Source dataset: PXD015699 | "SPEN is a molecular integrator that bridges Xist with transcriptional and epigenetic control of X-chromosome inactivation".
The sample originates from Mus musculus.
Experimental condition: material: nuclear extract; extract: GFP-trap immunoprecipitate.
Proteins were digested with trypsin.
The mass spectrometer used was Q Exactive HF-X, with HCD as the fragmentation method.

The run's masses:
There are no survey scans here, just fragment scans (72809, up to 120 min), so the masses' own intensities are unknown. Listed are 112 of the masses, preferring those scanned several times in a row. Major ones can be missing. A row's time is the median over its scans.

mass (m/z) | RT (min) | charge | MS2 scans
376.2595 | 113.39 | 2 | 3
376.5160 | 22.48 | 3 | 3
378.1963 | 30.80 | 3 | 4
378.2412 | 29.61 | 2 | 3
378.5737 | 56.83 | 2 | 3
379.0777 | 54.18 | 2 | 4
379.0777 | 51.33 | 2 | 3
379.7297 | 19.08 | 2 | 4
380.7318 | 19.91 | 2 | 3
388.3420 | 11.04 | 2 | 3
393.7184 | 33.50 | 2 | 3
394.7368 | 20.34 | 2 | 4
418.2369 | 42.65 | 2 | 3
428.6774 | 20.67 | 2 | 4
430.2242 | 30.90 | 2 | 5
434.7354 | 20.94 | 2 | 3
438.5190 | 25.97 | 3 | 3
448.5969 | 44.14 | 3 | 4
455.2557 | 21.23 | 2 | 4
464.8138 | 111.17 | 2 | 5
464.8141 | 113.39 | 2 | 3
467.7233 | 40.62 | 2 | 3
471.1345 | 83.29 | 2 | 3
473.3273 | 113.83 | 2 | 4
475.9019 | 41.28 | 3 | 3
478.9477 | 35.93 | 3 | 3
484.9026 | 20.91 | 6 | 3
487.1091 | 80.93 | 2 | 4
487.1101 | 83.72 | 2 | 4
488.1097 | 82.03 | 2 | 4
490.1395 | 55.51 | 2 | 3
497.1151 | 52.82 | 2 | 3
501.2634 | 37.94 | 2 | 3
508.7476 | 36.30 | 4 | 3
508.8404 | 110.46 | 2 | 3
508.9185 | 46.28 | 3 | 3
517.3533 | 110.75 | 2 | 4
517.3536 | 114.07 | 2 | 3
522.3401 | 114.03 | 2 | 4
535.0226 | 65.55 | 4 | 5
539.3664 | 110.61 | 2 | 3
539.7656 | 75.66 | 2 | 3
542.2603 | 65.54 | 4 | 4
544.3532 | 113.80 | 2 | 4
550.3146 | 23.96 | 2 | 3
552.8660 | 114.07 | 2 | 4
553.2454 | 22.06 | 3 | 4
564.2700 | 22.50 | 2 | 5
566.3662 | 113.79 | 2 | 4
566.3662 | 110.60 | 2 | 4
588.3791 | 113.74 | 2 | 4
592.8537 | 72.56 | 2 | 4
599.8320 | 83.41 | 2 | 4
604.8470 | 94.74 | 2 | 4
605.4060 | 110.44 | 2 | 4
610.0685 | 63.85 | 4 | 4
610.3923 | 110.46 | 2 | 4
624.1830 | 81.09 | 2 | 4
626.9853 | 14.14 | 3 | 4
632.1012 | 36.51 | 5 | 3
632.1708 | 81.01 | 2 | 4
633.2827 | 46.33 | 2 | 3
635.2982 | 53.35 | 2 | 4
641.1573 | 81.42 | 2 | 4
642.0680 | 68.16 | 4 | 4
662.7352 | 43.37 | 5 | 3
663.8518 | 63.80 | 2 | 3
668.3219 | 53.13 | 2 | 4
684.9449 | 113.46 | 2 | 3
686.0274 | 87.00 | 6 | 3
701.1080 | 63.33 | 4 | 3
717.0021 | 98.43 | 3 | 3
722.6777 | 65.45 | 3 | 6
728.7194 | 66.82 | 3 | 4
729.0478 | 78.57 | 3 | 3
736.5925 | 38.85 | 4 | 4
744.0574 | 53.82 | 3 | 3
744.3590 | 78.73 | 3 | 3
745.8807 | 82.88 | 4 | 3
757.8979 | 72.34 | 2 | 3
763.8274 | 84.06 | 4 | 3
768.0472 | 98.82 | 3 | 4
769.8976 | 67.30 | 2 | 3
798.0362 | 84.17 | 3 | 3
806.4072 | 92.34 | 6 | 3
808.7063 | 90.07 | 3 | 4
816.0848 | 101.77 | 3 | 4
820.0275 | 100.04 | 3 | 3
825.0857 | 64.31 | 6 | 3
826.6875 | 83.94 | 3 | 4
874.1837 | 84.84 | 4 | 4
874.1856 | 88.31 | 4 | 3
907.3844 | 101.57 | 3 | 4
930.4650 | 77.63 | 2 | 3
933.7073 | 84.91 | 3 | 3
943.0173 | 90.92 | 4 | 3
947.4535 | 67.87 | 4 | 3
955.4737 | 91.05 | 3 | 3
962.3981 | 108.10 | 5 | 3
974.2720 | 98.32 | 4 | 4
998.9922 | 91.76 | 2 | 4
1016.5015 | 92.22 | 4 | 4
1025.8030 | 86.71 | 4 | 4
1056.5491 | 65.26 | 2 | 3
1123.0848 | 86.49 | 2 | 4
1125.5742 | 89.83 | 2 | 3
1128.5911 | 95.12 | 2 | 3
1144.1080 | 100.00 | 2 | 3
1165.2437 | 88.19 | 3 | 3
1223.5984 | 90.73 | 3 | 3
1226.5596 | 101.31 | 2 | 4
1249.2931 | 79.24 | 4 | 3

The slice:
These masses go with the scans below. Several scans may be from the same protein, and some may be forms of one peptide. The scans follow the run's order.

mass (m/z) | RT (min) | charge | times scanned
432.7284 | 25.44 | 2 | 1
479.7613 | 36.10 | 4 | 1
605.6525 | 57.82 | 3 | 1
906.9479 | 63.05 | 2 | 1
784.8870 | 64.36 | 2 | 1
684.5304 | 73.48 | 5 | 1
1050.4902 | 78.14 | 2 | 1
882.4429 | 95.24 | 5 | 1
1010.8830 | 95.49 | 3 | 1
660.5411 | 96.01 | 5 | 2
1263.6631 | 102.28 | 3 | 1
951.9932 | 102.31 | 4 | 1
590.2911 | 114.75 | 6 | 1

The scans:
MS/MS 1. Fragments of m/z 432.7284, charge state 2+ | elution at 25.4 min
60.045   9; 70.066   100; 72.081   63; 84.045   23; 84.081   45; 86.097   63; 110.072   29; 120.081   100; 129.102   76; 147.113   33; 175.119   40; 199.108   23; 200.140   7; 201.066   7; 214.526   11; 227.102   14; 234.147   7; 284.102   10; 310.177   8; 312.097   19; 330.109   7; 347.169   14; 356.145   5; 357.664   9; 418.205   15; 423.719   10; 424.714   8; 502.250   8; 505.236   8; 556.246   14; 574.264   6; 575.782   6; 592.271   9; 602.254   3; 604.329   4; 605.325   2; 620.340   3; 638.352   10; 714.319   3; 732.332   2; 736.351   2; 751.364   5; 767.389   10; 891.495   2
Putative IDs:
1. KMLEESK	0.50
2. other	0.50
Source protein: Short transient receptor potential channel 7 (Trpc7, Q9WVC5), if the peptide is right
Identified fragments: [(129.102, "y1-H2O"), (86.097, "Imm-L/I"), (84.081, "Imm-K-NH3"), (147.113, "y1"), (84.045, "Imm-E-H2O"), (423.719, "prec-H2O^2"), (60.045, "Imm-S"), (234.147, "y2"), (605.325, "y5"), (736.351, "y6")]

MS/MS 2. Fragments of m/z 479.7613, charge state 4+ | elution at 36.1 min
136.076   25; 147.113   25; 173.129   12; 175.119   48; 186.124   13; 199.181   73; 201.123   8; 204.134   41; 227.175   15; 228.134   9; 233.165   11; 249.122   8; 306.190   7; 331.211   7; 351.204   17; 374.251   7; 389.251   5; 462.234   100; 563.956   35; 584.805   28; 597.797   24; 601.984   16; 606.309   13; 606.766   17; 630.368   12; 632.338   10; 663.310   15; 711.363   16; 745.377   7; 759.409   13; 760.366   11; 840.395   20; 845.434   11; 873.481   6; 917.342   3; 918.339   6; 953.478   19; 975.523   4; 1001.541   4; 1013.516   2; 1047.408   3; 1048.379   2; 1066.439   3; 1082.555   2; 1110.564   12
Putative IDs:
1. LLGDEEKRPFVEEAKR	0.90
Source protein: Transcription factor SOX-15 (Sox15, P43267)
Identified fragments: [(199.181, "a2"), (175.119, "y1"), (563.956, "y14^3"), (584.805, "b10-NH3^2"), (227.175, "b2"), (759.409, "y12^2"), (630.368, "y10^2"), (845.434, "y14^2"), (632.338, "y5"), (374.251, "y3"), (975.523, "y8")]

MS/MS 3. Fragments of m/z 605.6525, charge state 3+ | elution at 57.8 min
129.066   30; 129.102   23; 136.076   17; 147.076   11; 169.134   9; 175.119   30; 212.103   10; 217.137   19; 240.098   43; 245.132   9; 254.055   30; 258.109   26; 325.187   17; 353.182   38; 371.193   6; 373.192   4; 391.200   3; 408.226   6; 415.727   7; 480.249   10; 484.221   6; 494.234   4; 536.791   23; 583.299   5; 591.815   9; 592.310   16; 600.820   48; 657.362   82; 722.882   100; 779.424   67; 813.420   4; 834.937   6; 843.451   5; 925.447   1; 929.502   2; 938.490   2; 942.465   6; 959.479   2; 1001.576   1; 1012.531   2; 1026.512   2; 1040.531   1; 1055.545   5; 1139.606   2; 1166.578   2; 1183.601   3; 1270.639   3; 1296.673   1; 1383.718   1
Putative IDs:
1. EQIMLQIEQERLER	0.99
Source protein: MAP7 domain-containing protein 2 (Map7d2, A2AG50)
Identified fragments: [(722.882, "y11^2"), (657.362, "y10^2"), (779.424, "y12^2"), (600.820, "y9^2"), (240.098, "b2-H2O"), (353.182, "b3-H2O"), (175.119, "y1"), (258.109, "b2"), (536.791, "y8^2"), (217.137, "int. IM-CO"), (592.310, "y9-NH3^2"), (480.249, "y7^2"), (591.815, "y9-H2O^2"), (245.132, "int. IM"), (415.727, "y6^2"), (484.221, "b4-H2O"), (834.937, "y13-NH3^2"), (942.465, "y7-NH3"), (371.193, "b3"), (1055.545, "y8-NH3"), (843.451, "y13^2"), (813.420, "y6-NH3"), (373.192, "int. QIM"), (1183.601, "y9-NH3")]

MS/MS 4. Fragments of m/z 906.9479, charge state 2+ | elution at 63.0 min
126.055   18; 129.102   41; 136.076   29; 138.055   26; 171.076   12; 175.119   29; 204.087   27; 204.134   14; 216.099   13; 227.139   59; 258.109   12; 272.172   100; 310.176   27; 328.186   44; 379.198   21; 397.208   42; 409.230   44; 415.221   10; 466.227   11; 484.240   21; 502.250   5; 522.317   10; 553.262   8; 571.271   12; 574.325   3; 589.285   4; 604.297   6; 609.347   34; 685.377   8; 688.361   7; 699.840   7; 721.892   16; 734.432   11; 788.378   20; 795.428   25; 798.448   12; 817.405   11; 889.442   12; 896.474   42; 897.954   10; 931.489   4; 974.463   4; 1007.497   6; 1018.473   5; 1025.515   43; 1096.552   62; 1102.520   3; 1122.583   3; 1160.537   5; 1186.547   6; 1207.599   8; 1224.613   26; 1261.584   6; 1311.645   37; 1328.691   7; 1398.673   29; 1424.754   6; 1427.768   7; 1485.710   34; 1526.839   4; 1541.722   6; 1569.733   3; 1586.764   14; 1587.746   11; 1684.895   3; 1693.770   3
Putative IDs:
1. (ac)-ALTSSSQAETWSLHPR	0.99
Source protein: Transcription factor SOX-15 (Sox15, P43267)
Identified fragments: [(272.172, "y2"), (1096.552, "y9"), (227.139, "b2"), (409.230, "y3"), (328.186, "b3"), (1025.515, "y8"), (397.208, "b4-H2O"), (896.474, "y7"), (1311.645, "y11"), (1485.710, "y13"), (609.347, "y5"), (175.119, "y1"), (1398.673, "y12"), (310.176, "b3-H2O"), (1224.613, "y10"), (795.428, "y6"), (484.240, "b5-H2O"), (788.378, "b8"), (1586.764, "y14"), (216.099, "int. SQ"), (571.271, "b6-H2O"), (415.221, "b4"), (522.317, "y4"), (699.840, "y12^2"), (1541.722, "b14"), (1186.547, "b11-H2O"), (604.297, "y10-NH3^2"), (1007.497, "y8-H2O"), (1018.473, "b10"), (502.250, "b5"), (589.285, "b6"), (1569.733, "y14-NH3")]
Likely co-fragmented peptide: QEPEASQGPVSQSETDDIENQLEGK, 3+, precursor 905.75. Ions: y2 204.134, b2 258.109, y6 688.361, y7 817.405, y10 1160.537, y11 1261.584

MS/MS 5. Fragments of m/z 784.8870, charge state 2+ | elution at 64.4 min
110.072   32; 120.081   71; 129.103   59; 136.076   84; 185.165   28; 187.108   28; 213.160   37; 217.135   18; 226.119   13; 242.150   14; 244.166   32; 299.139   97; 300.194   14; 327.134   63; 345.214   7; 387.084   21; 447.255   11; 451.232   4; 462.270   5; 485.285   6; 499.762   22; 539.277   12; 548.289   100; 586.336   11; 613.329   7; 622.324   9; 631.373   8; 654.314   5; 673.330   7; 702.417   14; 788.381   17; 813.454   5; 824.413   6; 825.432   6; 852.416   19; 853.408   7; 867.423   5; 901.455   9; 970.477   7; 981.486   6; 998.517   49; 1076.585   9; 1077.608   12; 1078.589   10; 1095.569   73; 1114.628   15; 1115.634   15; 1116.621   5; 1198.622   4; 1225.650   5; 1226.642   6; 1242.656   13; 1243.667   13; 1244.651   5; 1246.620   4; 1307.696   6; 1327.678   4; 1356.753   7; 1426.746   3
Putative IDs:
1. YYFPPIANEETPK	0.99
Source protein: MAP7 domain-containing protein 2 (Map7d2, A2AG50)
Identified fragments: [(548.289, "y10^2"), (299.139, "a2"), (136.076, "Imm-Y"), (1095.569, "y10"), (120.081, "Imm-F"), (327.134, "b2"), (129.103, "y1-H2O"), (998.517, "y9"), (244.166, "y2"), (499.762, "y9^2"), (788.381, "y7"), (622.324, "int. PPIANE"), (901.455, "y8"), (345.214, "y3"), (981.486, "y9-NH3"), (654.314, "int. PIANEE"), (451.232, "y8^2")]

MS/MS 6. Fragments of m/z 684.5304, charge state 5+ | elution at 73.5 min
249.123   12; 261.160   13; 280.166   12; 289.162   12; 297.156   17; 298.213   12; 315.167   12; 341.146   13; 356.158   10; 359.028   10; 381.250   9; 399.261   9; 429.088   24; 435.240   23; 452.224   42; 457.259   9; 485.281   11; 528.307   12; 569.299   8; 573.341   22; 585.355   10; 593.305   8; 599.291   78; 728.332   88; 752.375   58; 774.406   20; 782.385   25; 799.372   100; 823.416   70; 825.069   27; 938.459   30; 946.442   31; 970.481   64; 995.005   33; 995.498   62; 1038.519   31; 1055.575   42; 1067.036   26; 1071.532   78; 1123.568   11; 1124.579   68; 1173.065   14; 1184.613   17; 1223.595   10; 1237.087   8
Putative IDs:
1. DLYDDKDGLRKEELNAISGPNEFAEFYNR	0.90
Source protein: Splicing factor 3A subunit 3 (Sf3a3, Q9D554)
Identified fragments: [(799.372, "y6"), (728.332, "y5"), (599.291, "y4"), (995.498, "b17^2 13C"), (452.224, "y3"), (995.005, "b17^2"), (1038.519, "b18^2"), (946.442, "y7"), (938.459, "b16^2"), (825.069, "b22^3"), (1067.036, "b19^2"), (341.146, "int. PNE"), (289.162, "y2"), (356.158, "y5-NH3^2"), (1237.087, "b22^2")]

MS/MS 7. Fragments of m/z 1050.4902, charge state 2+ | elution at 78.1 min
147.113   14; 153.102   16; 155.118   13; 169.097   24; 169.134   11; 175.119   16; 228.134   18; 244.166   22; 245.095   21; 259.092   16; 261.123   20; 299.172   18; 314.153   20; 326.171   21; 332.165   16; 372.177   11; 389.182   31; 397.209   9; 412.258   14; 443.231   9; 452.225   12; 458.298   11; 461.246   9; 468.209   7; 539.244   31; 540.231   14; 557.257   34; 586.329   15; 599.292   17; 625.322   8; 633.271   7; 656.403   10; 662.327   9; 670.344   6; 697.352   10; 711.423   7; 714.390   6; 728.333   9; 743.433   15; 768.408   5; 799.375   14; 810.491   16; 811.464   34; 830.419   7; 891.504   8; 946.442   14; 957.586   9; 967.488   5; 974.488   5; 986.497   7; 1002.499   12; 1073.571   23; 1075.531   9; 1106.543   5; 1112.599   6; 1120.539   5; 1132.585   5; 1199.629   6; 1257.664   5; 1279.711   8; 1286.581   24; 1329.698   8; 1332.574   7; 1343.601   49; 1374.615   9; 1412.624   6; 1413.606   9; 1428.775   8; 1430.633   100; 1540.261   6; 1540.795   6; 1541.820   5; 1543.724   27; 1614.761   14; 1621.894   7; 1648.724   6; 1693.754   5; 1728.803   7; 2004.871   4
Relative to scan 6, this peptide measures about 1318.65 Da lighter. Recurring here: scan 6's y3, y4, y5, y6 and y7.
Putative IDs:
1. EELNAISGPNEFAEFYNR	0.99
Source protein: Splicing factor 3A subunit 3 (Sf3a3, Q9D554)
Identified fragments: [(1430.633, "y12"), (1343.601, "y11"), (557.257, "b5"), (539.244, "b5-H2O"), (1543.724, "y13"), (1286.581, "y10"), (299.172, "int. LNA"), (228.134, "int. LN"), (599.292, "y4"), (175.119, "y1"), (259.092, "b2"), (946.442, "y7"), (540.231, "b5-NH3"), (412.258, "int. LNAI"), (1614.761, "y14"), (799.375, "y6"), (452.225, "y3"), (372.177, "b3"), (1413.606, "y12-NH3"), (728.333, "y5"), (1728.803, "y15"), (468.209, "b4-H2O"), (670.344, "b6"), (1412.624, "y12-H2O")]

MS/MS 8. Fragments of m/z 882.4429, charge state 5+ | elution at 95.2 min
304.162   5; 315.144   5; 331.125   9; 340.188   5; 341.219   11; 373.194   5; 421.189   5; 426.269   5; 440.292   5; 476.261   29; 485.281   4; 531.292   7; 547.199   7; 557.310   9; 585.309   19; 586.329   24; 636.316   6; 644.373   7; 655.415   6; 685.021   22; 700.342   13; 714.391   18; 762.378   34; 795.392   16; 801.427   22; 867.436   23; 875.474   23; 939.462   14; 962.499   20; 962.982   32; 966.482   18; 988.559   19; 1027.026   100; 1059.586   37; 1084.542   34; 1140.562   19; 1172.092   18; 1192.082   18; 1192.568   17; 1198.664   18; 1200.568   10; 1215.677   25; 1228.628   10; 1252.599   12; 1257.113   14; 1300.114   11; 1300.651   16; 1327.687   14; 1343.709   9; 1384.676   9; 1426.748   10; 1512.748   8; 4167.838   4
Putative IDs:
1. ALLQMVFDESHQILALSESQDPSSALNKGEPRDPLDGFPR	0.90
Source protein: Pericentrin (Pcnt, P48725)
Identified fragments: [(1027.026, "y19^2"), (1084.542, "y20^2"), (476.261, "y4"), (685.021, "y19^3"), (801.427, "y7"), (585.309, "y10^2"), (1192.082, "y22^2"), (700.342, "b12^2"), (1300.114, "y24^2"), (557.310, "b5"), (331.125, "int. SQD"), (1512.748, "b13"), (636.316, "b11^2"), (426.269, "b4")]
Likely co-fragmented peptide: YAWQGVALLPFVDER, 2+, precursor 882.46. Ions: y2 304.162, b3 421.189, y6 762.378, y9 1059.586, y11 1215.677

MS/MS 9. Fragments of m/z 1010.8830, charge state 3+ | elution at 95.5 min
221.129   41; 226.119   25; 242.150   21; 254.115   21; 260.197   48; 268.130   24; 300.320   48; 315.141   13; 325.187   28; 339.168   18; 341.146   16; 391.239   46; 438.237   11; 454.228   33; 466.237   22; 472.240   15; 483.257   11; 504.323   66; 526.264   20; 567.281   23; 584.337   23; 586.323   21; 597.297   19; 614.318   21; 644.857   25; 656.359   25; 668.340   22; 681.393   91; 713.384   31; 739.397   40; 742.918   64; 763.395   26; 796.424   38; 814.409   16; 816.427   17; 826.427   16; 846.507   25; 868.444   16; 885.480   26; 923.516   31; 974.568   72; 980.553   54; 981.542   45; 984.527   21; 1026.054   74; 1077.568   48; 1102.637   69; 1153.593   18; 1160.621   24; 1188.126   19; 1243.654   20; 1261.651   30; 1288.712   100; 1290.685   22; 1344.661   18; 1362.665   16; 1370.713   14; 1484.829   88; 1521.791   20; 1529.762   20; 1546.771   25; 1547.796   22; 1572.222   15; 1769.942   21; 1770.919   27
Putative IDs:
1. ALPSSSLGPLGPPSPSTPVWQQQTILMLK	0.90
Source protein: Suppressor APC domain-containing protein 2 (Sapcd2, Q9D818)
Identified fragments: [(1288.712, "y10"), (1484.829, "y12"), (1026.054, "y18^2"), (974.568, "y8"), (1102.637, "y9"), (504.323, "y4"), (742.918, "y12^2"), (980.553, "b11"), (260.197, "y2"), (391.239, "y3"), (923.516, "b10"), (713.384, "b8"), (325.187, "int. GPLG"), (885.480, "y15^2"), (846.507, "y7"), (656.359, "b7"), (644.857, "y10^2"), (567.281, "int. PPSPST"), (668.340, "int. PSTPVW"), (1769.942, "y15"), (1243.654, "b14-H2O"), (1188.126, "y22^2"), (339.168, "int. GPPS"), (472.240, "int. PSSSL"), (438.237, "b5-H2O")]

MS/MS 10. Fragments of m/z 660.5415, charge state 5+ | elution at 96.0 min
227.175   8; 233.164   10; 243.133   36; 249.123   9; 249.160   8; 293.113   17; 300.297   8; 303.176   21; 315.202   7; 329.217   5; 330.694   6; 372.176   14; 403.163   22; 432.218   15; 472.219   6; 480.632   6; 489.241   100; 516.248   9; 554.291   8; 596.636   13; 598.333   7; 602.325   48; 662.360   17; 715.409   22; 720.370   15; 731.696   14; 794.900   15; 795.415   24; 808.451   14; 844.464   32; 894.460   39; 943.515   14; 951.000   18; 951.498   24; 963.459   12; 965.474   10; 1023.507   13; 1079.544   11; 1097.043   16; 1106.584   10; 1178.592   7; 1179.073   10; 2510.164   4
Putative IDs:
1. RDTERNKDIAFLEAQIYEYVEILGEQR	0.90
Source protein: Splicing factor 3A subunit 3 (Sf3a3, Q9D554)
Identified fragments: [(489.241, "y4"), (602.325, "y5"), (894.460, "b15^2"), (243.133, "int. LE"), (844.464, "y7"), (951.498, "b16^2 13C"), (715.409, "y6"), (303.176, "y2"), (951.000, "b16^2"), (293.113, "int. YE"), (1097.043, "b18^2"), (794.900, "b13^2"), (432.218, "y3"), (943.515, "y8"), (731.696, "b18^3"), (596.636, "b15^3"), (1023.507, "b17-H2O^2"), (1106.584, "y9"), (227.175, "int. IL"), (1178.592, "b19^2"), (472.219, "y4-NH3")]

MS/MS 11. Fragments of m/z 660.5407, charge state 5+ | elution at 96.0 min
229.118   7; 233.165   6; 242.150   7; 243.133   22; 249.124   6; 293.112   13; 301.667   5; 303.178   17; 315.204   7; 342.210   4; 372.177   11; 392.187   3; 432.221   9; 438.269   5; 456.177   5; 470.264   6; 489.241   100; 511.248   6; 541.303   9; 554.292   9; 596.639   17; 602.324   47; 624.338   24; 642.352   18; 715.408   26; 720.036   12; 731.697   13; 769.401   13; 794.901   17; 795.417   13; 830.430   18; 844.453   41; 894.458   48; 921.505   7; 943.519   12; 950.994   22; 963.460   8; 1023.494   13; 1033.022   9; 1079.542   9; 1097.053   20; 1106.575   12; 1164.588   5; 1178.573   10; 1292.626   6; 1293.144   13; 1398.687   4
Same precursor as scan 10 and at about the same time. Shared peaks include scan 10's y2, y3, y4, y5, y6, y7, y8 and y9.
Putative IDs:
1. RDTERNKDIAFLEAQIYEYVEILGEQR	0.90
Source protein: Splicing factor 3A subunit 3 (Sf3a3, Q9D554)
Identified fragments: [(489.241, "y4"), (894.458, "b15^2"), (602.324, "y5"), (844.453, "y7"), (715.408, "y6"), (243.133, "int. LE"), (950.994, "b16^2"), (1097.053, "b18^2"), (830.430, "b14^2"), (303.178, "y2"), (794.901, "b13^2"), (596.639, "b15^3"), (293.112, "int. YE"), (731.697, "b18^3"), (1106.575, "y9"), (943.519, "y8"), (1178.573, "b19^2"), (432.221, "y3"), (229.118, "int. DI"), (242.150, "int. QI"), (1292.626, "b21^2"), (456.177, "int. YEY"), (301.667, "y5^2"), (1398.687, "y11")]

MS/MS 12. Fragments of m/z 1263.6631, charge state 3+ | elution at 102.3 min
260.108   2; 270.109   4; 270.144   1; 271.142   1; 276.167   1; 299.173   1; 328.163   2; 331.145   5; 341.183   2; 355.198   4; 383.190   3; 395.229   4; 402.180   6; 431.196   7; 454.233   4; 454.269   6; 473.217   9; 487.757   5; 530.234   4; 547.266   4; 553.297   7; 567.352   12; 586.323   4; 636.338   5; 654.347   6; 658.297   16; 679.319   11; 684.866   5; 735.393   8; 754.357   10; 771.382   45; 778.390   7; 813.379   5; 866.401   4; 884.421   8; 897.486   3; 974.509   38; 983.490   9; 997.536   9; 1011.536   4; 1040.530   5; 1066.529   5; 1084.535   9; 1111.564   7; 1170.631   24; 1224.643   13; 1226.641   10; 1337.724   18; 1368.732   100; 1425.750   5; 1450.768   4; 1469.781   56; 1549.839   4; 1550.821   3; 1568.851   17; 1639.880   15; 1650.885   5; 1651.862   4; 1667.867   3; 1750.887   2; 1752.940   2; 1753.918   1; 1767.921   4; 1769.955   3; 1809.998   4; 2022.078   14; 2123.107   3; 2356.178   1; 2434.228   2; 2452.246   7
Putative IDs:
1. AMQAAGQIPATALLPTMTPDGLAVTPTPVPVVGSQMTR	0.99
Source protein: Splicing factor U2AF 65 kDa subunit (U2af2, P26369)
Identified fragments: [(1368.732, "y13"), (1469.781, "y14"), (771.382, "b8"), (974.509, "y9"), (1170.631, "y11"), (1337.724, "b14"), (1568.851, "y15"), (658.297, "b7"), (1639.880, "y16"), (2022.078, "y20"), (1224.643, "b13"), (567.352, "int. PATALL"), (679.319, "y6"), (754.357, "b8-NH3"), (1226.641, "y24^2"), (473.217, "b5"), (735.393, "y14^2"), (778.390, "y7"), (553.297, "int. PDGLAV"), (2452.246, "y24"), (1111.564, "b12"), (431.196, "int. PTMT"), (402.180, "b4"), (454.269, "int. PATAL"), (684.866, "y13^2"), (1425.750, "y28^2"), (1040.530, "b11"), (487.757, "y9^2"), (636.338, "y12^2"), (331.145, "b3"), (1011.536, "y20^2"), (1767.921, "b18"), (530.234, "b6"), (454.233, "int. PDGLA"), (395.229, "int. PTPV"), (1809.998, "y18"), (270.109, "int. PDG"), (1550.821, "y15-H2O"), (383.190, "int. PDGL"), (2123.107, "y21"), (328.163, "int. QAAG"), (341.183, "int. PATA"), (1750.887, "b18-NH3"), (260.108, "int. MQ"), (2434.228, "y24-H2O"), (276.167, "y2"), (271.142, "int. QAA"), (299.173, "int. GQI"), (270.144, "int. PAT")]

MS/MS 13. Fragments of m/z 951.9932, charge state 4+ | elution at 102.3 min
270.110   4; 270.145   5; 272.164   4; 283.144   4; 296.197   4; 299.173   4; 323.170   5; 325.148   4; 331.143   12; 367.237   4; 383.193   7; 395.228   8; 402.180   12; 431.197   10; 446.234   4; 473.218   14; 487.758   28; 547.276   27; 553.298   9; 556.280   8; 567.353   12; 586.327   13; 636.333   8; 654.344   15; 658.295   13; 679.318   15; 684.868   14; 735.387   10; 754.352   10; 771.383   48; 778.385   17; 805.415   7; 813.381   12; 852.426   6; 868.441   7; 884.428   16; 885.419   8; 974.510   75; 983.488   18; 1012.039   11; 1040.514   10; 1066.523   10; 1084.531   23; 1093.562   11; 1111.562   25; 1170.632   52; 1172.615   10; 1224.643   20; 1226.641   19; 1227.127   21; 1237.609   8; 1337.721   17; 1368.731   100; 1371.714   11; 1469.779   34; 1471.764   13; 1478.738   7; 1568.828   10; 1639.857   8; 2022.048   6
Relative to scan 12, this peptide measures about 15.98 Da heavier. Recurring here: scan 12's y12^2, y13, y13^2, y14, y14^2, y15, y16 and y20.
Putative IDs:
1. AMQAAGQIPATALLPTM(ox)TPDGLAVTPTPVPVVGSQMTR	0.90
Source protein: Splicing factor U2AF 65 kDa subunit (U2af2, P26369)
Identified fragments: [(1368.731, "y13"), (974.510, "y9"), (1170.632, "y11"), (771.383, "b8"), (1469.779, "y14"), (487.758, "y9^2"), (1111.562, "b12"), (1224.643, "b13"), (1337.721, "b14"), (778.385, "y7"), (679.318, "y6"), (684.868, "y13^2"), (473.218, "b5"), (658.295, "b7"), (567.353, "int. PATALL"), (402.180, "b4"), (331.143, "b3"), (1093.562, "b12-H2O"), (754.352, "b8-NH3"), (1040.514, "b11"), (1568.828, "y15"), (735.387, "y14^2"), (553.298, "int. PDGLAV"), (636.333, "y12^2"), (1639.857, "y16"), (395.228, "int. PTPV"), (868.441, "b9"), (383.193, "int. PDGL"), (2022.048, "y20"), (270.145, "int. PAT"), (270.110, "int. PDG"), (299.173, "int. GQI"), (296.197, "int. VPV")]

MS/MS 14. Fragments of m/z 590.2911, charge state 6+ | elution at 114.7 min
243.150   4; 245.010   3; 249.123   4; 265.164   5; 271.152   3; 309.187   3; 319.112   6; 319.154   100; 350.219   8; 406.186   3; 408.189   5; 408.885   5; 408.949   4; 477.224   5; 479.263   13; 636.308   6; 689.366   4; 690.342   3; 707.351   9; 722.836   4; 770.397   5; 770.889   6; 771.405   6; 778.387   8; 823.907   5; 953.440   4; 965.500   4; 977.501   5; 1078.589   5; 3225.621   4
Putative IDs:
1. VHIEIGPDGRVTGEADVEFATHEEAVAAMSKDR	0.60
2. other	0.40
Source protein: Heterogeneous nuclear ribonucleoprotein F (Hnrnpf, Q9Z2X1), if the peptide is right
Identified fragments: [(479.263, "b4"), (707.351, "y6"), (350.219, "b3"), (778.387, "y7"), (636.308, "y5"), (823.907, "b16^2"), (722.836, "y13^2")]

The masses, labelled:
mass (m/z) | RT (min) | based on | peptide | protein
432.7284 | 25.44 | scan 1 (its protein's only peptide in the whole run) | KMLEESK (uncertain) | Trpc7, if the peptide is right (rests on one peptide)
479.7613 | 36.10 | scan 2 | LLGDEEKRPFVEEAKR | Sox15
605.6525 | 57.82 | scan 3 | EQIMLQIEQERLER | Map7d2
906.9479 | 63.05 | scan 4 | (ac)-ALTSSSQAETWSLHPR | Sox15
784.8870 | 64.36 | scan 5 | YYFPPIANEETPK | Map7d2
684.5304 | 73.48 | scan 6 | DLYDDKDGLRKEELNAISGPNEFAEFYNR | Sf3a3
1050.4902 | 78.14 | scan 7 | EELNAISGPNEFAEFYNR | Sf3a3
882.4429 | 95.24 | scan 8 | ALLQMVFDESHQILALSESQDPSSALNKGEPRDPLDGFPR | Pcnt
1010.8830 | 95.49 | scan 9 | ALPSSSLGPLGPPSPSTPVWQQQTILMLK | Sapcd2
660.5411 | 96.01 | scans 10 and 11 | RDTERNKDIAFLEAQIYEYVEILGEQR | Sf3a3
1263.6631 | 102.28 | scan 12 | AMQAAGQIPATALLPTMTPDGLAVTPTPVPVVGSQMTR | U2af2
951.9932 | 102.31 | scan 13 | AMQAAGQIPATALLPTM(ox)TPDGLAVTPTPVPVVGSQMTR | U2af2
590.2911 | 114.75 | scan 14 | VHIEIGPDGRVTGEADVEFATHEEAVAAMSKDR (uncertain) | Hnrnpf, if the peptide is right

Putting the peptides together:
- Scans 2 and 4: 2 peptides of Transcription factor SOX-15 (Sox15, P43267). These scans cover residues 2-17 and 87-102 of its 231 residues.
- Scans 3 and 5: 2 peptides of MAP7 domain-containing protein 2 (Map7d2, A2AG50). These scans cover residues 361-373 and 573-586 of its 781 residues.
- Scans 6, 7, 10 and 11: 3 peptides of Splicing factor 3A subunit 3 (Sf3a3, Q9D554). These scans cover residues 59-87 and 312-338 of its 501 residues.